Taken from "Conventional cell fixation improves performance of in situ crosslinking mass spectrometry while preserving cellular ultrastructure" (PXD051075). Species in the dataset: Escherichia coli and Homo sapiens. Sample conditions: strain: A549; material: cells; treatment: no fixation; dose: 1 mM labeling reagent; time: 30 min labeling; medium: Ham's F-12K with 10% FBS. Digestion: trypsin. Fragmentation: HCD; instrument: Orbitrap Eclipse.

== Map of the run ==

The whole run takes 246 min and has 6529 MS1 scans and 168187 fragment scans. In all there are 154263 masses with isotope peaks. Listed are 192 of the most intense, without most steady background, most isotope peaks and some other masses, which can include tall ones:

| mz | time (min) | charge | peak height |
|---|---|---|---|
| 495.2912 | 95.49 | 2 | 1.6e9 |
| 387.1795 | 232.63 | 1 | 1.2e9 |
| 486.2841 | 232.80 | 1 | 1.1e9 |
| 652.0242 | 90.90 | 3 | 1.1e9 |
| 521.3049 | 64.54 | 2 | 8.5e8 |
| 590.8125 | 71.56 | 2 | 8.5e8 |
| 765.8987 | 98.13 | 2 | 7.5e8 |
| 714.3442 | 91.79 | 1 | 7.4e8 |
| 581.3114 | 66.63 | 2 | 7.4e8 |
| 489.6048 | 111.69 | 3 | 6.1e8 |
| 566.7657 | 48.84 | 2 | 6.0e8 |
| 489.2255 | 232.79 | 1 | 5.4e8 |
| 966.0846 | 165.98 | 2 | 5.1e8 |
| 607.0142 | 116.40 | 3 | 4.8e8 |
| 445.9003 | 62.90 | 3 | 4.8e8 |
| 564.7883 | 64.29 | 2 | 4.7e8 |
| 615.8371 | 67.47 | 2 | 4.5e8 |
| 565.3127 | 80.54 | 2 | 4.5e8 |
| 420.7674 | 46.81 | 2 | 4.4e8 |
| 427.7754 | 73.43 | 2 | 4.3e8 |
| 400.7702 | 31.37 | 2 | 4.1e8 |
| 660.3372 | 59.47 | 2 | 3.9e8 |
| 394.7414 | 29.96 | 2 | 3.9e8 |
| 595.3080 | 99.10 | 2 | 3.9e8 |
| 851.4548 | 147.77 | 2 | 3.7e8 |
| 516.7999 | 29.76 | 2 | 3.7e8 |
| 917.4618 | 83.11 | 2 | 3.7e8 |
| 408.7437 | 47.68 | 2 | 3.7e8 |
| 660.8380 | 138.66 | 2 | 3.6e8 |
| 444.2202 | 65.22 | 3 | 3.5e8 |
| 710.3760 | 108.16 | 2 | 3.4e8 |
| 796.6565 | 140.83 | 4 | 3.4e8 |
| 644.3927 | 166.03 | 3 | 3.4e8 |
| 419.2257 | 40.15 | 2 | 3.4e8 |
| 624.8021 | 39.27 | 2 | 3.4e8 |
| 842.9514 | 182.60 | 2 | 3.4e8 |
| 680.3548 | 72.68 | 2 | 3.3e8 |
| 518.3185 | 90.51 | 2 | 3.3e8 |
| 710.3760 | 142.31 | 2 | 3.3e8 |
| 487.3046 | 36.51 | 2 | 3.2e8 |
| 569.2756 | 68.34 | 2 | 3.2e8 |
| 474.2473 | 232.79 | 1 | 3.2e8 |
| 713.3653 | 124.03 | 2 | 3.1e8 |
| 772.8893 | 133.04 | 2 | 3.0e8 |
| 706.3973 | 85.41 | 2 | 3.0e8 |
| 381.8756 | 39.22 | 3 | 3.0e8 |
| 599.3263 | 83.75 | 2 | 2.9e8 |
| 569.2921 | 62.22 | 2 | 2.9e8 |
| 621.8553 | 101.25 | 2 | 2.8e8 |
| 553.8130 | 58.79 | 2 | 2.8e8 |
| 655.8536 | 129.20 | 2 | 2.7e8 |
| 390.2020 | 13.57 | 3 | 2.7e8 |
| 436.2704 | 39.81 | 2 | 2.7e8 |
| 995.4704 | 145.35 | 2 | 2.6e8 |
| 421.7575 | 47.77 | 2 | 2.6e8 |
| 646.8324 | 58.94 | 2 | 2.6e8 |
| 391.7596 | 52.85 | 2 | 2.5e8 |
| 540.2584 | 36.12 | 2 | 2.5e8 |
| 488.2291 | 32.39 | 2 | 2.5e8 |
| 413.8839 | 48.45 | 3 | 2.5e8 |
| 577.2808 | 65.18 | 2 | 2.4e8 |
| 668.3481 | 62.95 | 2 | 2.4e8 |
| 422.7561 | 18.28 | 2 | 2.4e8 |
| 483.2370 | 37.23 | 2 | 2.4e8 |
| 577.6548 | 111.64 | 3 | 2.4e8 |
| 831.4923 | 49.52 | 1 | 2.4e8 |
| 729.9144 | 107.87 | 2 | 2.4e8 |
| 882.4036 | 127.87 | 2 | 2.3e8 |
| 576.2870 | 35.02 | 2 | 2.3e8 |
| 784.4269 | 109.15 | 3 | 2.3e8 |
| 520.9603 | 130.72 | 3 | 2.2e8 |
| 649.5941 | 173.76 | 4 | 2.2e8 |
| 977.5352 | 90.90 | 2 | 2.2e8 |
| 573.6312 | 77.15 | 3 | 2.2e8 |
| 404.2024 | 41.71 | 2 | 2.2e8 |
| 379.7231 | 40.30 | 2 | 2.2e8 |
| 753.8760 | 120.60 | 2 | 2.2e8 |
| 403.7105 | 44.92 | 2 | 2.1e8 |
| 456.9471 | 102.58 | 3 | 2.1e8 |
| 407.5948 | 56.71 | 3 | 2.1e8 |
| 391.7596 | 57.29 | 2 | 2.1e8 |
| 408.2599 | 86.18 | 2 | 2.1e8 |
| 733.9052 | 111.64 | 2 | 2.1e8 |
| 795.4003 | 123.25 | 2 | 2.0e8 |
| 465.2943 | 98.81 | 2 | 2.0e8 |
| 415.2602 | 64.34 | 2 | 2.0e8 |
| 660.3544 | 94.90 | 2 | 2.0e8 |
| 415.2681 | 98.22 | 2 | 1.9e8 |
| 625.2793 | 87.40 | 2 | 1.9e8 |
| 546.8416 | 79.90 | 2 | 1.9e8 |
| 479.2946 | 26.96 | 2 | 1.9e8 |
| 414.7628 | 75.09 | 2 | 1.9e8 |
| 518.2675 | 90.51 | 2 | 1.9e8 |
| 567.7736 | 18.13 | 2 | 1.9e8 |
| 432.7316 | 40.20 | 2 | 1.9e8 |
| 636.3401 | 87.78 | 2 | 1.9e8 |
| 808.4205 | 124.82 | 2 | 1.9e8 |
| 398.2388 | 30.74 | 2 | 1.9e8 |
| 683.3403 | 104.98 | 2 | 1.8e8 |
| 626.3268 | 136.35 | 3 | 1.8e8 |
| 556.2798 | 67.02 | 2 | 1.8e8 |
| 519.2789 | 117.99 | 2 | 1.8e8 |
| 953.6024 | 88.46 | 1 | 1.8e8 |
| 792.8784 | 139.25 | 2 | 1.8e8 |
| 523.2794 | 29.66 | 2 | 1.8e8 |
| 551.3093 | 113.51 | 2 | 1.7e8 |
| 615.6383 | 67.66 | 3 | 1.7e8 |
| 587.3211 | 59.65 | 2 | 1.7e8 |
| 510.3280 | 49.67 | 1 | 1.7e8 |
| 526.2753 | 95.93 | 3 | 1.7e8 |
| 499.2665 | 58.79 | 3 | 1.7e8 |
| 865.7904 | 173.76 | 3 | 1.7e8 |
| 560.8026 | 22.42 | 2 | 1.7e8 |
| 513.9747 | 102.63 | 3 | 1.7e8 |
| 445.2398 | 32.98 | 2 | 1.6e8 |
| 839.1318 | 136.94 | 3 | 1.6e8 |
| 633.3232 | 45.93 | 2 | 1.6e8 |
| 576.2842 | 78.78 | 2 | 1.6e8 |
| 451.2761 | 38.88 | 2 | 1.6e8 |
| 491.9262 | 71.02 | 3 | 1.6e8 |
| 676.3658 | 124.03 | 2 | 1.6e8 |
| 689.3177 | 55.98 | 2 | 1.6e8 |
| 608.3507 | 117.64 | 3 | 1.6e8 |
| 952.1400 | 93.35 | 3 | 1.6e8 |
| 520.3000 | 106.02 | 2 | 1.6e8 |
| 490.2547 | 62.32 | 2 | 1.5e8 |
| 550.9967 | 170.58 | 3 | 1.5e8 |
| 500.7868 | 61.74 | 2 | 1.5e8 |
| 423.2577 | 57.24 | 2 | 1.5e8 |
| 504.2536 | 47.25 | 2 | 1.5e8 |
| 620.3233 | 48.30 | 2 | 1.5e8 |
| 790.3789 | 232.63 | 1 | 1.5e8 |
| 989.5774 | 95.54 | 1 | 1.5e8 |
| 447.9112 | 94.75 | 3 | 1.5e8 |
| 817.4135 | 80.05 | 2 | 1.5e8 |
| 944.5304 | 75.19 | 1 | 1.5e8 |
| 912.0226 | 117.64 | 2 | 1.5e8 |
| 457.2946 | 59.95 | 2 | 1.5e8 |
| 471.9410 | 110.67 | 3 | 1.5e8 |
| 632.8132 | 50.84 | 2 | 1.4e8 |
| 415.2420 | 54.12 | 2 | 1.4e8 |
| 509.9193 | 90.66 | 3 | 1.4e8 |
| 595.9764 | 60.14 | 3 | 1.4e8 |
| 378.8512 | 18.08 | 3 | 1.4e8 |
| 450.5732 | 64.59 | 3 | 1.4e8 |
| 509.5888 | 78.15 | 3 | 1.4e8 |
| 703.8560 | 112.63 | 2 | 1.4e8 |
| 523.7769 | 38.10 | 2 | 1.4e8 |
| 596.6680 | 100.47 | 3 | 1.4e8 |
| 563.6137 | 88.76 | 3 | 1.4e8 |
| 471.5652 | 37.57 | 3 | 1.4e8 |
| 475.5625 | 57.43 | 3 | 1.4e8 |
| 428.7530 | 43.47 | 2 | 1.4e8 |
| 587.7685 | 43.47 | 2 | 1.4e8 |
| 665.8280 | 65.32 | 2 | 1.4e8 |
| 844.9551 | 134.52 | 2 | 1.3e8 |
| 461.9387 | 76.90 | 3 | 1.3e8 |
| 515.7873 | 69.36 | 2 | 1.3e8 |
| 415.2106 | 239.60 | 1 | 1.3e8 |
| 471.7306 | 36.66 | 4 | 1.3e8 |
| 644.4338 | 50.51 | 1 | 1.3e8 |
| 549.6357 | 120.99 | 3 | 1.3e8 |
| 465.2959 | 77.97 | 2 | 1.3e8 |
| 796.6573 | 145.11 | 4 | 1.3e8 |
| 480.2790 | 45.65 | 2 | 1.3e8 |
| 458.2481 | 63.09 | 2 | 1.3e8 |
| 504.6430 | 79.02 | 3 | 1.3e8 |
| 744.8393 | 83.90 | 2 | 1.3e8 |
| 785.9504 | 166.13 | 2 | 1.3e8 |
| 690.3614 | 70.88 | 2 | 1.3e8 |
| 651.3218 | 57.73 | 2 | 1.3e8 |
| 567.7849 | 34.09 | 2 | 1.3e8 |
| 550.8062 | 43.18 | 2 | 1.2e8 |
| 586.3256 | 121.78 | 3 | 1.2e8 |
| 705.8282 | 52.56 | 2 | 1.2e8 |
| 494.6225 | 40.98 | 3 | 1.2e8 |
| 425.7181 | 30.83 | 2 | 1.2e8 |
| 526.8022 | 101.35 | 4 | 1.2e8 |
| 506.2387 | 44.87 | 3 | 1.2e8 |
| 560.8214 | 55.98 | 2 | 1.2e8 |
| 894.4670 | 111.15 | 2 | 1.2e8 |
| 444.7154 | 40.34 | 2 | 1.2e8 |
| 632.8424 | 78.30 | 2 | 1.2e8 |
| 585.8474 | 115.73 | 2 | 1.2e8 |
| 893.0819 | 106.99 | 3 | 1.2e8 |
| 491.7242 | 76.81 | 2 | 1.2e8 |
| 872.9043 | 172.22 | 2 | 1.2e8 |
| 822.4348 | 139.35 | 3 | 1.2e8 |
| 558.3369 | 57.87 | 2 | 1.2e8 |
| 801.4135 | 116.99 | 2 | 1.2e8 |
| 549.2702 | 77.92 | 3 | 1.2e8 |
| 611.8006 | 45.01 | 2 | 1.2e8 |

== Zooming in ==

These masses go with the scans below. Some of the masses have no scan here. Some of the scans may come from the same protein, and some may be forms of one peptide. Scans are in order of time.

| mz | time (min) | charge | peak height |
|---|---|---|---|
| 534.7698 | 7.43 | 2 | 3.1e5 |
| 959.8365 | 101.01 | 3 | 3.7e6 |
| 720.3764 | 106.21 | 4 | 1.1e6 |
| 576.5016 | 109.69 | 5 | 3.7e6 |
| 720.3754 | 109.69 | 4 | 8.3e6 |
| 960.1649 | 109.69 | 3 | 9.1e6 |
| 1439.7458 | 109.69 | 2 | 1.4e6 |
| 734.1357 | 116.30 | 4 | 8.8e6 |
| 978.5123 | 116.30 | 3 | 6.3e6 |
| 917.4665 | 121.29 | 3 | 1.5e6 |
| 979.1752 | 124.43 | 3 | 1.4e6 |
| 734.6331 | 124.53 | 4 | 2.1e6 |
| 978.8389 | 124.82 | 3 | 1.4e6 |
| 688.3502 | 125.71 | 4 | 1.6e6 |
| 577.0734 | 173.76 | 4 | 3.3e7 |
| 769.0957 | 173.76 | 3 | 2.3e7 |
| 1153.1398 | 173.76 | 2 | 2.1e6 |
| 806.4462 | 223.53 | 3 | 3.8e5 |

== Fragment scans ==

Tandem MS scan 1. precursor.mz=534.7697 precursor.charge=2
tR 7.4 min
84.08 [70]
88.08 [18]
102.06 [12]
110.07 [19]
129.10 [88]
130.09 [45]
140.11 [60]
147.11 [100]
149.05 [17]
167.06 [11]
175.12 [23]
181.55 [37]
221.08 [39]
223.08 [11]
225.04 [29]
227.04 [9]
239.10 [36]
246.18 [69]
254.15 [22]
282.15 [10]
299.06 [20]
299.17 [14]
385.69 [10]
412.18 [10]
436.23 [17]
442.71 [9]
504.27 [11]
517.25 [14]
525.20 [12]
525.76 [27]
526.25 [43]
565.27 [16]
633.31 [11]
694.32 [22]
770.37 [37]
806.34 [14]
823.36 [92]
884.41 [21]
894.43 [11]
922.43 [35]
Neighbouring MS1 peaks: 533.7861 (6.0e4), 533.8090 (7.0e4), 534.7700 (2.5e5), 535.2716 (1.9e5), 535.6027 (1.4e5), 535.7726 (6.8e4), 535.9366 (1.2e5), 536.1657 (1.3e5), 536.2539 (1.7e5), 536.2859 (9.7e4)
Top hit: K[Propionyl]NHEEEVK
Conf.: 0.50
Other contenders: [Propionyl]-KNHEEEVK, 0.35
The fragments leave the site open.
Protein: Keratin, type I cytoskeletal 18 (KRT18, P05783) (or a close relative)
Assignments (first sequence):
- y1, 147.11
- y2, 246.18
- y4, 504.27
- y5, 633.31
- y6, 770.37
- y6^2, 385.69
- y7, 884.41
- y7^2, 442.71
- b2, 299.17
- b3, 436.23
- b4, 565.27
- b5, 694.32
- b6, 823.36
- b6^2, 412.18
- b7, 922.43
- y1-H2O, 129.10
- y1-NH3, 130.09
- b2-NH3, 282.15
- b6-NH3, 806.34
- a7, 894.43
- prec-NH3^2, 526.25
- internal HEEE, 525.20
- Imm-K-NH3, 84.08
- Imm-E, 102.06
- Imm-H, 110.07

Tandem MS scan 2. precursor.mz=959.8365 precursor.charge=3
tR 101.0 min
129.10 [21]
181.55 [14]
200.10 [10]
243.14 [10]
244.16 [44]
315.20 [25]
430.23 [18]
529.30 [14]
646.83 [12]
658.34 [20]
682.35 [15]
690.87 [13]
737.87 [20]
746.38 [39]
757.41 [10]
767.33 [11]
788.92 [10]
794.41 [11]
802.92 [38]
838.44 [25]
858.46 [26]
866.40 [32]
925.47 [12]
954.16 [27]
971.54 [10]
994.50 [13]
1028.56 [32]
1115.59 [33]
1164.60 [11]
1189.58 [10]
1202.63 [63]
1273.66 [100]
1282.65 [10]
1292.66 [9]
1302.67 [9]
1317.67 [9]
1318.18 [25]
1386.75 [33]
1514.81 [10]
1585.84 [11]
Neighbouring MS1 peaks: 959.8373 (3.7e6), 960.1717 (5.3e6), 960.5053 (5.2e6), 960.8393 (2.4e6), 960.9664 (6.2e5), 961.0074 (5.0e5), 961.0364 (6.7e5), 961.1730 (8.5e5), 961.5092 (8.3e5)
Top hit: KNHEEEVKGLQAQIASSGLTVEVDAPK
Conf.: 0.99
Protein: Keratin, type I cytoskeletal 18 (KRT18, P05783) (or a close relative)
Assignments:
- y2, 244.16
- y3, 315.20
- y4, 430.23
- y5, 529.30
- y6, 658.34
- y7, 757.41
- y8, 858.46
- y9, 971.54
- y10, 1028.56
- y11, 1115.59
- y12, 1202.63
- y13, 1273.66
- y14, 1386.75
- y15, 1514.81
- y16, 1585.84
- y25^2, 1318.18
- b2, 243.14
- b6, 767.33
- b7, 866.40
- b8, 994.50
- b10, 1164.60
- b11, 1292.66
- b11^2, 646.83
- b12^2, 682.35
- b13^2, 746.38
- b14^2, 802.92
- b15^2, 838.44
- b17^2, 925.47
- b25^2, 1317.67
- y1-H2O, 129.10
- b13-NH3^2, 737.87
- b14-NH3^2, 794.41
- prec-NH3^3, 954.16
- internal QA, 200.10

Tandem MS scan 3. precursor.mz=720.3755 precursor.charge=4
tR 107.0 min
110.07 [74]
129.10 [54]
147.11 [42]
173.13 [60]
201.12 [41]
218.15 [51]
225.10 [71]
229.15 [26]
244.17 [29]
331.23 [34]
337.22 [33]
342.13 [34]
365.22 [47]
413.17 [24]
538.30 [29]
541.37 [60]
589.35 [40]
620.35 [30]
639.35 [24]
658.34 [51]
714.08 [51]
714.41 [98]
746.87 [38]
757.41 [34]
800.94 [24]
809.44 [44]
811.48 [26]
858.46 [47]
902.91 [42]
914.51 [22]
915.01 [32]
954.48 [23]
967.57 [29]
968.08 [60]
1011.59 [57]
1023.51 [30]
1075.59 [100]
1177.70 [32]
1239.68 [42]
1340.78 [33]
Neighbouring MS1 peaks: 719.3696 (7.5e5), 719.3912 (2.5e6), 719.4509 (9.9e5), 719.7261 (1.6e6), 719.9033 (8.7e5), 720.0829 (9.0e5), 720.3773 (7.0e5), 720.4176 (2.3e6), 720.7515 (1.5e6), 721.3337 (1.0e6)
Relative to scan 2, the neutral mass is about 0.99 Da heavier. Recurring here: scan 2's y2, y6, y7 and y8. Shifted by that mass, divided by the ion's charge: that scan's b13^2 to 746.87.
Top hit: KN[Deamidated]HEEEVKGLQAQIASSGLTVEVDAPK
Conf.: 0.70
Other contenders: KNHEEEVKGLQ[Deamidated]AQIASSGLTVEVDAPK, 0.10; KNHEEEVKGLQAQ[Deamidated]IASSGLTVEVDAPK, 0.10
The fragments leave the site open.
Protein: Keratin, type I cytoskeletal 18 (KRT18, P05783) (or a close relative)
Assignments (first sequence):
- y1, 147.11
- y2, 244.17
- y6, 658.34
- y7, 757.41
- y8, 858.46
- b13^2, 746.87
- b18^2, 954.48
- y1-H2O, 129.10
- Imm-H, 110.07

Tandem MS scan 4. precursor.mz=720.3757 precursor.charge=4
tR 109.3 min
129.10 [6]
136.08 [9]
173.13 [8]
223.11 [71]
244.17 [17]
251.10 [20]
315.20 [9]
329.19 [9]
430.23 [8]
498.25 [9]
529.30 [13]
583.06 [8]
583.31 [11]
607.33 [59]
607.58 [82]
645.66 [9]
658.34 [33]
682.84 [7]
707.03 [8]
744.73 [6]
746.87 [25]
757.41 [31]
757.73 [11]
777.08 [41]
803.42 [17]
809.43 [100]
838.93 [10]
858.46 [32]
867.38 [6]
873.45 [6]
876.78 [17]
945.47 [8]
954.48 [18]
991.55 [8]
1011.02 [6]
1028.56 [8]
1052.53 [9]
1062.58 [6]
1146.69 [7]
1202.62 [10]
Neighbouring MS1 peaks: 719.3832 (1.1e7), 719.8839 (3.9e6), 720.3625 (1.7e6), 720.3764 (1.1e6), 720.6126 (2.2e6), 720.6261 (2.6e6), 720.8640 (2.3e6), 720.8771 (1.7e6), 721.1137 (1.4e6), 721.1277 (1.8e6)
Against scan 2, this peptide measures about 0.99 Da heavier. The peaks in common include scan 2's y3, y4, y5, y6, y7, y8, y10 and y12. Shifted by that mass, divided by the ion's charge: that scan's b7 to 867.38, b12^2 to 682.84, b13^2 to 746.87, b14^2 to 803.42, b15^2 to 838.93.
Top hit: KN[Deamidated]HEEEVKGLQAQIASSGLTVEVDAPK
Conf.: 0.85
Other contenders: other, 0.15
Protein: Keratin, type I cytoskeletal 18 (KRT18, P05783) (or a close relative)
Assignments:
- y2, 244.17
- y3, 315.20
- y4, 430.23
- y5, 529.30
- y6, 658.34
- y7, 757.41
- y8, 858.46
- y10, 1028.56
- y12, 1202.62
- b7, 867.38
- b12^2, 682.84
- b13^2, 746.87
- b14^2, 803.42
- b15^2, 838.93
- b18^2, 954.48
- b19^2, 1011.02
- y1-H2O, 129.10
- b16-H2O^2, 873.45
- b18-H2O^2, 945.47
- b20-H2O^2, 1052.53

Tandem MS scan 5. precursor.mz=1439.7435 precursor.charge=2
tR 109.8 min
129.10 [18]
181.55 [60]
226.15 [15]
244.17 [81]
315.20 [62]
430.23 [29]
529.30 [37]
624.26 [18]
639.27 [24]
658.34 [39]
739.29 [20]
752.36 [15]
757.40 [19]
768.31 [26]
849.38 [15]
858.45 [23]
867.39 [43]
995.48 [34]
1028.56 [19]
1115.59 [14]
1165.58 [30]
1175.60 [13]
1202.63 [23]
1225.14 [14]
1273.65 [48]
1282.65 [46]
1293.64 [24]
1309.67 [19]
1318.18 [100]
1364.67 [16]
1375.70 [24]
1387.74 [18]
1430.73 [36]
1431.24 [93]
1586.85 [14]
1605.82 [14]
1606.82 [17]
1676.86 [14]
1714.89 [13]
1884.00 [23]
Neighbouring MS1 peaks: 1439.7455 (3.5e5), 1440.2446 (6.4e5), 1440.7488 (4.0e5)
Same neutral mass as scan 4, at another charge and at about the same time. Recurring here: that scan's y3, y4, y5, y6, y7, y8, y10 and y12.
Top hit: KN[Deamidated]HEEEVKGLQAQIASSGLTVEVDAPK
Conf.: 0.90
Protein: Keratin, type I cytoskeletal 18 (KRT18, P05783) (or a close relative)
Assignments:
- y2, 244.17
- y3, 315.20
- y4, 430.23
- y5, 529.30
- y6, 658.34
- y7, 757.40
- y8, 858.45
- y10, 1028.56
- y11, 1115.59
- y12, 1202.63
- y13, 1273.65
- y19, 1884.00
- y26^2, 1375.70
- b5, 639.27
- b6, 768.31
- b7, 867.39
- b8, 995.48
- b10, 1165.58
- b11, 1293.64
- b12, 1364.67
- b14, 1605.82
- b15, 1676.86
- b22^2, 1175.60
- b23^2, 1225.14
- b24^2, 1282.65
- y1-H2O, 129.10
- y2-H2O, 226.15
- b7-H2O, 849.38
- prec-H2O^2, 1430.73
- prec-NH3^2, 1431.24
- b14 isotope, 1606.82

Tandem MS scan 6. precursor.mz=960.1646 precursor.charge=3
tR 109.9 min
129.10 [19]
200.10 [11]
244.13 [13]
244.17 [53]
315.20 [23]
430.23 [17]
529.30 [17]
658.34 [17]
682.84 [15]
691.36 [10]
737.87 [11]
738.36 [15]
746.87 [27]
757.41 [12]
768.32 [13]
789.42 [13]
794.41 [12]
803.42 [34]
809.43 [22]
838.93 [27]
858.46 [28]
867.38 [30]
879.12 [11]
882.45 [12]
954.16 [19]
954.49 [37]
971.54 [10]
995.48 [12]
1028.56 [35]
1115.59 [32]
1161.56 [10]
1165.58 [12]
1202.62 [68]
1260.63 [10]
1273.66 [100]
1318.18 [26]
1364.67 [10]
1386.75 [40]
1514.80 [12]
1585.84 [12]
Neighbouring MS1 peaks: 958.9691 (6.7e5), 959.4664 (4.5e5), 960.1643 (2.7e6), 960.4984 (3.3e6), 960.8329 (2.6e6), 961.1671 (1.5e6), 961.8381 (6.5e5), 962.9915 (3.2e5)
The same neutral mass as scan 5, at another charge and at about the same time. Shared peaks include scan 5's y5, y6, y7, y8, y10, y11, y12 and y13.
Top hit: KN[Deamidated]HEEEVKGLQAQIASSGLTVEVDAPK
Conf.: 0.95
Protein: Keratin, type I cytoskeletal 18 (KRT18, P05783) (or a close relative)
Assignments:
- y2, 244.17
- y3, 315.20
- y4, 430.23
- y5, 529.30
- y6, 658.34
- y7, 757.41
- y8, 858.46
- y9, 971.54
- y10, 1028.56
- y11, 1115.59
- y12, 1202.62
- y13, 1273.66
- y14, 1386.75
- y15, 1514.80
- y16, 1585.84
- y25^3, 879.12
- b2, 244.13
- b6, 768.32
- b7, 867.38
- b8, 995.48
- b10, 1165.58
- b12, 1364.67
- b12^2, 682.84
- b13^2, 746.87
- b14^2, 803.42
- b15^2, 838.93
- b16^2, 882.45
- y1-H2O, 129.10
- b13-H2O^2, 737.87
- b13-NH3^2, 738.36
- b14-H2O^2, 794.41
- prec-H2O^3, 954.16
- internal QA, 200.10
- prec-H2O^3 isotope, 954.49

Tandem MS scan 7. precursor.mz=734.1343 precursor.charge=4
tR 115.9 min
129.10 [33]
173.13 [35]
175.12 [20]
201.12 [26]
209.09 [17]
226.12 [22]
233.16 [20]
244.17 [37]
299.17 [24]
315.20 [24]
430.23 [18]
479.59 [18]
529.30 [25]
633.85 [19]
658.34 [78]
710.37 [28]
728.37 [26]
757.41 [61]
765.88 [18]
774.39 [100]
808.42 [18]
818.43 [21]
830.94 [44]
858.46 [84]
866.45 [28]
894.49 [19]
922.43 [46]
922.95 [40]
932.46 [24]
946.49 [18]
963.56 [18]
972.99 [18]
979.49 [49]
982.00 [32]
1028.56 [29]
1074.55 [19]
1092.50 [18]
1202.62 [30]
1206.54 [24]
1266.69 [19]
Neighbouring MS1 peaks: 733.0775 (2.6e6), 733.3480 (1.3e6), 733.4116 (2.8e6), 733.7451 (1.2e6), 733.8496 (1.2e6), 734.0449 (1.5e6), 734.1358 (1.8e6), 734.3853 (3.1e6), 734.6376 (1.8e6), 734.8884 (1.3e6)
Against scan 2, the neutral mass is about 56.02 Da heavier. Shared peaks include scan 2's y3, y4, y5, y6, y7, y8, y10 and y12. Shifted by that mass, divided by the ion's charge: that scan's b2 to 299.17, b7 to 922.43, b12^2 to 710.37, b13^2 to 774.39, b14^2 to 830.94.
Top hit: K[Propionyl]NHEEEVKGLQAQIASSGLTVEVDAPK
Conf.: 0.60
Other contenders: [Propionyl]-KNHEEEVKGLQAQIASSGLTVEVDAPK, 0.10; KNHEEEVK[Propionyl]GLQAQIASSGLTVEVDAPK, 0.10; other, 0.20
The fragments leave the site open.
Protein: Keratin, type I cytoskeletal 18 (KRT18, P05783) (or a close relative), if the peptide is right
Assignments (first sequence):
- y2, 244.17
- y3, 315.20
- y4, 430.23
- y5, 529.30
- y6, 658.34
- y7, 757.41
- y8, 858.46
- y10, 1028.56
- y12, 1202.62
- b2, 299.17
- b7, 922.43
- b12^2, 710.37
- b13^2, 774.39
- b14^2, 830.94
- b15^2, 866.45
- b18^2, 982.00
- y1-H2O, 129.10
- b13-NH3^2, 765.88
- b18-H2O^2, 972.99
- internal TV-CO, 173.13
- internal TV, 201.12

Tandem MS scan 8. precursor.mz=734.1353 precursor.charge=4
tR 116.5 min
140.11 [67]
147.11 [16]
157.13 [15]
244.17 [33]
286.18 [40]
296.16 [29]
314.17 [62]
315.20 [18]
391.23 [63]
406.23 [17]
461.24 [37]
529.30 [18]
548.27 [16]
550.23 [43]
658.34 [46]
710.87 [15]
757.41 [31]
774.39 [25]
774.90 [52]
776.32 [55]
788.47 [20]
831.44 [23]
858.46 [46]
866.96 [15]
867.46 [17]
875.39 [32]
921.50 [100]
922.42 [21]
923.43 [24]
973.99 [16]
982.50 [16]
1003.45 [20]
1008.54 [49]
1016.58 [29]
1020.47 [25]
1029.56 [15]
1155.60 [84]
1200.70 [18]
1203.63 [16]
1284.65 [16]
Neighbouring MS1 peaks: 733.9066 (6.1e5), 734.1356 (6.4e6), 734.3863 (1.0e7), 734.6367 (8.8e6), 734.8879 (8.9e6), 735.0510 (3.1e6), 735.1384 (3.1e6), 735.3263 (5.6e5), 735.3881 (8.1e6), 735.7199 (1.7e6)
Top hit: K[Propionyl]NHEEEVKGLQAQIASSGLTVEVDAPK
Conf.: 0.25
Other contenders: [Propionyl]-KNHEEEVKGLQAQIASSGLTVEVDAPK, 0.10; other, 0.65
The fragments leave the site open.
Protein: Keratin, type I cytoskeletal 18 (KRT18, P05783) (or a close relative), if the peptide is right
Assignments (first sequence):
- y1, 147.11
- y2, 244.17
- y3, 315.20
- y5, 529.30
- y6, 658.34
- y7, 757.41
- y8, 858.46
- b7, 922.42
- b13^2, 774.39
- a1, 157.13
- b7 isotope, 923.43

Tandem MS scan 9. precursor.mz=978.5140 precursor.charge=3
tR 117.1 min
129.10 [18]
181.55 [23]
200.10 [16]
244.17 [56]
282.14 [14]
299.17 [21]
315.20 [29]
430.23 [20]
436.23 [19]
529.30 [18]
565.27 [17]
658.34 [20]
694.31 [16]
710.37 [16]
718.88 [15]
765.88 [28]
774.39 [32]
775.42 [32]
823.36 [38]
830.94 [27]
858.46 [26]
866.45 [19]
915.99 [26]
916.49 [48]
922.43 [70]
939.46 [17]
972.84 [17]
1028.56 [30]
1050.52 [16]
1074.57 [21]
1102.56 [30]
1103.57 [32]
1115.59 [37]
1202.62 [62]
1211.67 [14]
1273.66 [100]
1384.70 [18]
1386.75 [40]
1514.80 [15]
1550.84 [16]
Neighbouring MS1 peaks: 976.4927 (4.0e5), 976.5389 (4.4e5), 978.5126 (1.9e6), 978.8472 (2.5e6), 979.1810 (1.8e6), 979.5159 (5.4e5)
Relative to scan 2, this peptide measures about 56.03 Da heavier. The peaks in common include that scan's y6, y8, y10, y11, y12, y13, y14 and y15. Shifted by that mass, divided by the ion's charge: that scan's b2 to 299.17, b6 to 823.36, b7 to 922.43, b8 to 1050.52, b12^2 to 710.37.
Top hit: [Propionyl]-KNHEEEVKGLQAQIASSGLTVEVDAPK
Conf.: 0.60
Other contenders: K[Propionyl]NHEEEVKGLQAQIASSGLTVEVDAPK, 0.30
The fragments leave the site open.
Protein: Keratin, type I cytoskeletal 18 (KRT18, P05783) (or a close relative)
Assignments (first sequence):
- y2, 244.17
- y3, 315.20
- y4, 430.23
- y5, 529.30
- y6, 658.34
- y8, 858.46
- y10, 1028.56
- y11, 1115.59
- y12, 1202.62
- y13, 1273.66
- y14, 1386.75
- y15, 1514.80
- b2, 299.17
- b3, 436.23
- b4, 565.27
- b5, 694.31
- b6, 823.36
- b7, 922.43
- b8, 1050.52
- b12^2, 710.37
- b13^2, 774.39
- b14^2, 830.94
- b15^2, 866.45
- y1-H2O, 129.10
- b2-NH3, 282.14
- b13-NH3^2, 765.88
- prec-NH3^3, 972.84
- internal QA, 200.10

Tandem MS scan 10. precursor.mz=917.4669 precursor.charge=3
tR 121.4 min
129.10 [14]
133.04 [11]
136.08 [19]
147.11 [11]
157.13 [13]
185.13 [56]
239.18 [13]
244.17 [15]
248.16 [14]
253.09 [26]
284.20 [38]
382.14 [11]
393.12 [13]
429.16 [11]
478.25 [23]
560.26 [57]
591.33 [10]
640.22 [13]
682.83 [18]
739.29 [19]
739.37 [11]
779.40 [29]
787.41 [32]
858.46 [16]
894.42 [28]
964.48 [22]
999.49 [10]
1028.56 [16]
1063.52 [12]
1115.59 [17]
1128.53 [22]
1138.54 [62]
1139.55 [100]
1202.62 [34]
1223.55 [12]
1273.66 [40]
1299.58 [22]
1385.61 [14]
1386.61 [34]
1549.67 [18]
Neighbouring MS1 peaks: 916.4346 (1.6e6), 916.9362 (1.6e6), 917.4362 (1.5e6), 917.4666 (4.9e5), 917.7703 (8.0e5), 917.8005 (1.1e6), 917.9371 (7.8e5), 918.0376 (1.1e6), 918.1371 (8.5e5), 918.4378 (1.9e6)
Compared with scan 6, the neutral mass is about 128.09 Da lighter. The peaks in common include that scan's y2, y8, y10, y11, y12 and y13. Shifted by that mass, divided by the ion's charge: scan 6's b6 to 640.22 (b5 here), b7 to 739.29 (b6 here), b13^2 to 682.83 (b12^2 here), b14^2 to 739.37 (b13^2 here).
Top hit: N[Deamidated]HEEEVKGLQAQIASSGLTVEVDAPK
Conf.: 0.90
Protein: Keratin, type I cytoskeletal 18 (KRT18, P05783) (or a close relative)
Assignments:
- y1, 147.11
- y2, 244.17
- y8, 858.46
- y10, 1028.56
- y11, 1115.59
- y12, 1202.62
- y13, 1273.66
- b2, 253.09
- b3, 382.14
- b5, 640.22
- b6, 739.29
- b12^2, 682.83
- b13^2, 739.37
- y1-H2O, 129.10

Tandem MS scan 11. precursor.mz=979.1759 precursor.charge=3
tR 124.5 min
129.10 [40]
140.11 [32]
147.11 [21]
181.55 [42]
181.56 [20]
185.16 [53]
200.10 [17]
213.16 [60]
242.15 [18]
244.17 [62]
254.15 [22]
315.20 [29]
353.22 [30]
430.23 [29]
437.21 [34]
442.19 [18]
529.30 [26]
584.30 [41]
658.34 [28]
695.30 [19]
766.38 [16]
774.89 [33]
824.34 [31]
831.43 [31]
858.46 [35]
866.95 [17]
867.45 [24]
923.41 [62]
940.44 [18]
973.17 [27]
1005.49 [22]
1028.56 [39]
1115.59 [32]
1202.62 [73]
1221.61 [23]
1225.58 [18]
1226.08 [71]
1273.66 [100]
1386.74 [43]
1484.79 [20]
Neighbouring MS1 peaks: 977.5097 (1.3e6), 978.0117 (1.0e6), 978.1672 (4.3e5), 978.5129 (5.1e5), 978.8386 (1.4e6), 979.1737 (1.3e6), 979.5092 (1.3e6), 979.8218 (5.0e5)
Top hit: KN[Deamidated]HEEEVK[Propionyl]GLQAQIASSGLTVEVDAPK via the M+1 peak
Conf.: 0.40
Other contenders: other, 0.60
Protein: Keratin, type I cytoskeletal 18 (KRT18, P05783) (or a close relative), if the peptide is right
Assignments:
- y1, 147.11
- y2, 244.17
- y3, 315.20
- y4, 430.23
- y5, 529.30
- y6, 658.34
- y8, 858.46
- y10, 1028.56
- y11, 1115.59
- y12, 1202.62
- y13, 1273.66
- y14, 1386.74
- b10, 1221.61
- b13^2, 774.89
- b14^2, 831.43
- b15^2, 866.95
- y1-H2O, 129.10
- prec-NH3^3, 973.17
- internal QA, 200.10
- internal K[Propionyl]G, 242.15
- b15^2 isotope, 867.45

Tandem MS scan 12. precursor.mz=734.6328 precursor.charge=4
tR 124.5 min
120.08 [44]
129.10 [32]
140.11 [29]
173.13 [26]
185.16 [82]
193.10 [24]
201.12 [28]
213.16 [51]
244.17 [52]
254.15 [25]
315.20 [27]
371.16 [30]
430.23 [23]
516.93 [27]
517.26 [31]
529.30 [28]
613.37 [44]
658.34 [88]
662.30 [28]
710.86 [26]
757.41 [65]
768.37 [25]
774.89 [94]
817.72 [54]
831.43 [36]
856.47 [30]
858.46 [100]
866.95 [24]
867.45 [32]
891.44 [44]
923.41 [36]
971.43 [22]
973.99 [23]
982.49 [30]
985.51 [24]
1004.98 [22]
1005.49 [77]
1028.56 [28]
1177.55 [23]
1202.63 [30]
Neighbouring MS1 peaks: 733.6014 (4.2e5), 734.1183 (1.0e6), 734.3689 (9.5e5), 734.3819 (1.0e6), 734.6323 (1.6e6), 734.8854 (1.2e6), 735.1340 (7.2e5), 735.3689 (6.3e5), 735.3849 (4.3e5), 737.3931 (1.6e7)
Top hit: KNHEEEVK[Carboxymethyl]GLQAQIASSGLTVEVDAPK
Conf.: 0.20
Other contenders: K[Carboxymethyl]NHEEEVKGLQAQIASSGLTVEVDAPK, 0.10; other, 0.70
The fragments leave the site open.
Protein: Keratin, type I cytoskeletal 18 (KRT18, P05783) (or a close relative), if the peptide is right
Assignments (first sequence):
- y2, 244.17
- y3, 315.20
- y4, 430.23
- y5, 529.30
- y6, 658.34
- y7, 757.41
- y8, 858.46
- y10, 1028.56
- y12, 1202.63
- b13^3, 517.26
- b15^2, 867.45
- y1-H2O, 129.10
- b18-H2O^2, 973.99

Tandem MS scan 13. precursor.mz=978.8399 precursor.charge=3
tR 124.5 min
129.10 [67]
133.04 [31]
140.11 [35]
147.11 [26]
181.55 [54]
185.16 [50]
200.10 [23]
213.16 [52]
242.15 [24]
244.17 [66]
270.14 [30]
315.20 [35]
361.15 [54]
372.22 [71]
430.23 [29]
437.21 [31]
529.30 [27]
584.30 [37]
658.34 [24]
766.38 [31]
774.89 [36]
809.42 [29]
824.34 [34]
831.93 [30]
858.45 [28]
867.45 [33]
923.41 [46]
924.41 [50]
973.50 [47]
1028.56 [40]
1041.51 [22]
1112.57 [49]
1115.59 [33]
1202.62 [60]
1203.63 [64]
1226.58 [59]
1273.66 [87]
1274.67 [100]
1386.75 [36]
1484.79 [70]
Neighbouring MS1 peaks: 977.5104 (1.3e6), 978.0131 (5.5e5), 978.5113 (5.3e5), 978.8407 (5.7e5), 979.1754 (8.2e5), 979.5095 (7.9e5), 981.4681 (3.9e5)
Top hit: KNH[Carbamidomethyl]EEEVKGLQAQIASSGLTVEVDAPK
Conf.: 0.20
Other contenders: K[Carbamidomethyl]NHEEEVKGLQAQIASSGLTVEVDAPK, 0.15; KNHEEE[Carbamidomethyl]VKGLQAQIASSGLTVEVDAPK, 0.10; KNHE[Carbamidomethyl]EEVKGLQAQIASSGLTVEVDAPK, 0.10; other, 0.45
The fragments leave the site open.
Protein: Keratin, type I cytoskeletal 18 (KRT18, P05783) (or a close relative), if the peptide is right
Assignments (first sequence):
- y1, 147.11
- y2, 244.17
- y3, 315.20
- y4, 430.23
- y5, 529.30
- y6, 658.34
- y8, 858.45
- y10, 1028.56
- y11, 1115.59
- y12, 1202.62
- y13, 1273.66
- y14, 1386.75
- b13^2, 774.89
- b22^2, 1203.63
- y1-H2O, 129.10
- b13-NH3^2, 766.38
- internal QA, 200.10
- internal LQ, 242.15
- y13 isotope, 1274.67

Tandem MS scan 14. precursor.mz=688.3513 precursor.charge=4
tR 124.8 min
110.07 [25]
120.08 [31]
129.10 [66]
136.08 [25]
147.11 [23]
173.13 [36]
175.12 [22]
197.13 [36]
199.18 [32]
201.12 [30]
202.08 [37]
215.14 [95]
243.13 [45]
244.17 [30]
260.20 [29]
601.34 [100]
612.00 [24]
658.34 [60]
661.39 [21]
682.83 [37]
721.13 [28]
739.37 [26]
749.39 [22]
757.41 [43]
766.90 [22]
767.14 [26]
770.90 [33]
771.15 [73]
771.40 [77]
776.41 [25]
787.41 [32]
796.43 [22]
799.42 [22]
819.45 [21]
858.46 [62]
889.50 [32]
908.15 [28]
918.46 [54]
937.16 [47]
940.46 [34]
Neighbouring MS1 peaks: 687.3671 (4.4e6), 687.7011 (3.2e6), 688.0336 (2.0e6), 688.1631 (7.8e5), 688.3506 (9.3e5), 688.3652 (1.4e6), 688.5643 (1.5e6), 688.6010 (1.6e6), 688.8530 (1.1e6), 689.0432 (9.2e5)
The same neutral mass as scan 10, in a different charge state, but 3 min later. Recurring here: that scan's b12^2, b13^2, y1, y2 and y8.
Top hit: N[Deamidated]HEEEVKGLQAQIASSGLTVEVDAPK
Conf.: 0.80
Other contenders: other, 0.20
Protein: Keratin, type I cytoskeletal 18 (KRT18, P05783) (or a close relative), if the peptide is right
Assignments:
- y1, 147.11
- y2, 244.17
- y6, 658.34
- y7, 757.41
- y8, 858.46
- b12^2, 682.83
- b13^2, 739.37
- y1-H2O, 129.10
- y15-NH3^2, 749.39
- Imm-H, 110.07

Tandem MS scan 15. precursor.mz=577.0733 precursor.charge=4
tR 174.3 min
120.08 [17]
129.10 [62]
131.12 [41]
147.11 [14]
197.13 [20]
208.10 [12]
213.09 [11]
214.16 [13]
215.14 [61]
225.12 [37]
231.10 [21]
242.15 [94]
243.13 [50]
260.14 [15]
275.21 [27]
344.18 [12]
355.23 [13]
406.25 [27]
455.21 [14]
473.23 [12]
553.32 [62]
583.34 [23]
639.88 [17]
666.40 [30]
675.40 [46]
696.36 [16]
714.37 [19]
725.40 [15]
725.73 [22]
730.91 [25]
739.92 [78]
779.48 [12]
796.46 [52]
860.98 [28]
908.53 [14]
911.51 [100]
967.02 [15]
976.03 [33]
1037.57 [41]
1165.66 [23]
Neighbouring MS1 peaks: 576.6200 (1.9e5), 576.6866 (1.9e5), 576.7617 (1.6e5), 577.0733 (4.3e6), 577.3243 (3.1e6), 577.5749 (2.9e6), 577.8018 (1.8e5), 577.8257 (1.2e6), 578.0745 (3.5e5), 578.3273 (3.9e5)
Top hit: LQLETEIEALKEELLFMKK
Conf.: 0.99
Protein: Keratin, type I cytoskeletal 18 (KRT18, P05783) (or a close relative)
Assignments:
- y1, 147.11
- y2, 275.21
- y3, 406.25
- y4, 553.32
- y5, 666.40
- y6, 779.48
- y7, 908.53
- y8, 1037.57
- y9, 1165.66
- y9^2, 583.34
- y10^2, 639.88
- y11^2, 675.40
- y12^2, 739.92
- y13^2, 796.46
- y14^2, 860.98
- y15^2, 911.51
- y16^2, 976.03
- b2, 242.15
- b3, 355.23
- b6, 714.37
- y1-H2O, 129.10
- y12-H2O^2, 730.91
- y16-H2O^2, 967.02
- b2-NH3, 225.12
- b6-H2O, 696.36
- a2, 214.16
- internal ET-H2O, 213.09
- internal LE-CO, 215.14
- internal ET, 231.10
- internal LE, 243.13
- internal MK, 260.14
- internal LET, 344.18
- internal LETE, 473.23
- Imm-F, 120.08

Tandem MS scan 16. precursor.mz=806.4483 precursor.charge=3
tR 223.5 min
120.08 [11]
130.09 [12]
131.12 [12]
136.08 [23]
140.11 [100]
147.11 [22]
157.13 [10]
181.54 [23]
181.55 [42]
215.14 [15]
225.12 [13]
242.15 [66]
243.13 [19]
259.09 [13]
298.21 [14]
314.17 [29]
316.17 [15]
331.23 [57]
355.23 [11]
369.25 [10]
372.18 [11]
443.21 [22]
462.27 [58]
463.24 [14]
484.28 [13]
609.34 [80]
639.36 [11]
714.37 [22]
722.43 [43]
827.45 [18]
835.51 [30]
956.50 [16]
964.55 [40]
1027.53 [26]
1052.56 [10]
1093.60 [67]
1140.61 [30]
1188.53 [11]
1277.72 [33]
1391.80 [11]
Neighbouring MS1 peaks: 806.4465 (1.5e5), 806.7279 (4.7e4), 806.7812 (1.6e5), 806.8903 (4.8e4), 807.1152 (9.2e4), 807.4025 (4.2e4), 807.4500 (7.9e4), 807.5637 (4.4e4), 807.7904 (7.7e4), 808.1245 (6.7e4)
Against scan 15, the neutral mass is about 112.06 Da heavier. Shared peaks include that scan's b2, b3, b6 and y1. Moved by the same mass, divided by the ion's charge: that scan's y9 to 1277.72, y9^2 to 639.36.
Top hit: LQLETEIEALK[Propionyl]EELLFMK[Propionyl]K
Conf.: 0.90
Protein: Keratin, type I cytoskeletal 18 (KRT18, P05783) (or a close relative)
Assignments:
- y1, 147.11
- y2, 331.23
- y3, 462.27
- y4, 609.34
- y5, 722.43
- y6, 835.51
- y7, 964.55
- y8, 1093.60
- y9, 1277.72
- y9^2, 639.36
- b2, 242.15
- b3, 355.23
- b4, 484.28
- b6, 714.37
- b7, 827.45
- b8, 956.50
- b9, 1027.53
- b10, 1140.61
- y1-NH3, 130.09
- b2-NH3, 225.12
- internal LE-CO, 215.14
- internal LE, 243.13
- internal EE, 259.09
- internal LK[Propionyl], 298.21
- internal K[Propionyl]E, 314.17
- internal MK[Propionyl], 316.17
- internal ALK[Propionyl], 369.25
- internal EIE, 372.18
- internal K[Propionyl]EE, 443.21
- internal FMK[Propionyl], 463.24
- Imm-F, 120.08

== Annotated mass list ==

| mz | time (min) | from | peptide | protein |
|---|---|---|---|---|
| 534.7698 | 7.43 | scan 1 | K[Propionyl]NHEEEVK (site uncertain) | KRT18 (or a close relative) |
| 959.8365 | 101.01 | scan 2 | KNHEEEVKGLQAQIASSGLTVEVDAPK | KRT18 (or a close relative) |
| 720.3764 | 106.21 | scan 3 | KN[Deamidated]HEEEVKGLQAQIASSGLTVEVDAPK (site uncertain) | KRT18 (or a close relative) |
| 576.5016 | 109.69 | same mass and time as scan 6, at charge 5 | KN[Deamidated]HEEEVKGLQAQIASSGLTVEVDAPK | KRT18 (or a close relative) |
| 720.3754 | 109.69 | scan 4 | KN[Deamidated]HEEEVKGLQAQIASSGLTVEVDAPK | KRT18 (or a close relative) |
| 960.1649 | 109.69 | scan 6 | KN[Deamidated]HEEEVKGLQAQIASSGLTVEVDAPK | KRT18 (or a close relative) |
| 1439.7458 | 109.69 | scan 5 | KN[Deamidated]HEEEVKGLQAQIASSGLTVEVDAPK | KRT18 (or a close relative) |
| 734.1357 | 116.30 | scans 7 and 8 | K[Propionyl]NHEEEVKGLQAQIASSGLTVEVDAPK (uncertain) | KRT18 (or a close relative), if the peptide is right |
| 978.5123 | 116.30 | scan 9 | [Propionyl]-KNHEEEVKGLQAQIASSGLTVEVDAPK (site uncertain) | KRT18 (or a close relative) |
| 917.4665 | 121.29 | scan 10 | N[Deamidated]HEEEVKGLQAQIASSGLTVEVDAPK | KRT18 (or a close relative) |
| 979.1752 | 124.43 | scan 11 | KN[Deamidated]HEEEVK[Propionyl]GLQAQIASSGLTVEVDAPK via the M+1 peak (only a guess) | KRT18 (or a close relative), if the peptide is right |
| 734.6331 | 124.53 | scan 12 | KNHEEEVK[Carboxymethyl]GLQAQIASSGLTVEVDAPK (only a guess) | KRT18 (or a close relative), if the peptide is right |
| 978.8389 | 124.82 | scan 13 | KNH[Carbamidomethyl]EEEVKGLQAQIASSGLTVEVDAPK (only a guess) | KRT18 (or a close relative), if the peptide is right |
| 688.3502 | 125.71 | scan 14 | N[Deamidated]HEEEVKGLQAQIASSGLTVEVDAPK (uncertain) | KRT18 (or a close relative), if the peptide is right |
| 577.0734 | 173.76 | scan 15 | LQLETEIEALKEELLFMKK | KRT18 (or a close relative) |
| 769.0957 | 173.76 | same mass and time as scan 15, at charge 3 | LQLETEIEALKEELLFMKK | KRT18 (or a close relative) |
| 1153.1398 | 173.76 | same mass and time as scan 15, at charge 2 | LQLETEIEALKEELLFMKK | KRT18 (or a close relative) |
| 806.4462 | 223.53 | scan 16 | LQLETEIEALK[Propionyl]EELLFMK[Propionyl]K | KRT18 (or a close relative) |

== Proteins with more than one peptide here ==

- Scans 1, 2, 3, 4, 5, 6, 9, 10, 15 and 16: 4 peptides of Keratin, type I cytoskeletal 18 (KRT18, P05783). These scans cover residues 197-241 of its 430 residues. Scans 7, 8, 11, 12, 13 and 14 may belong here too.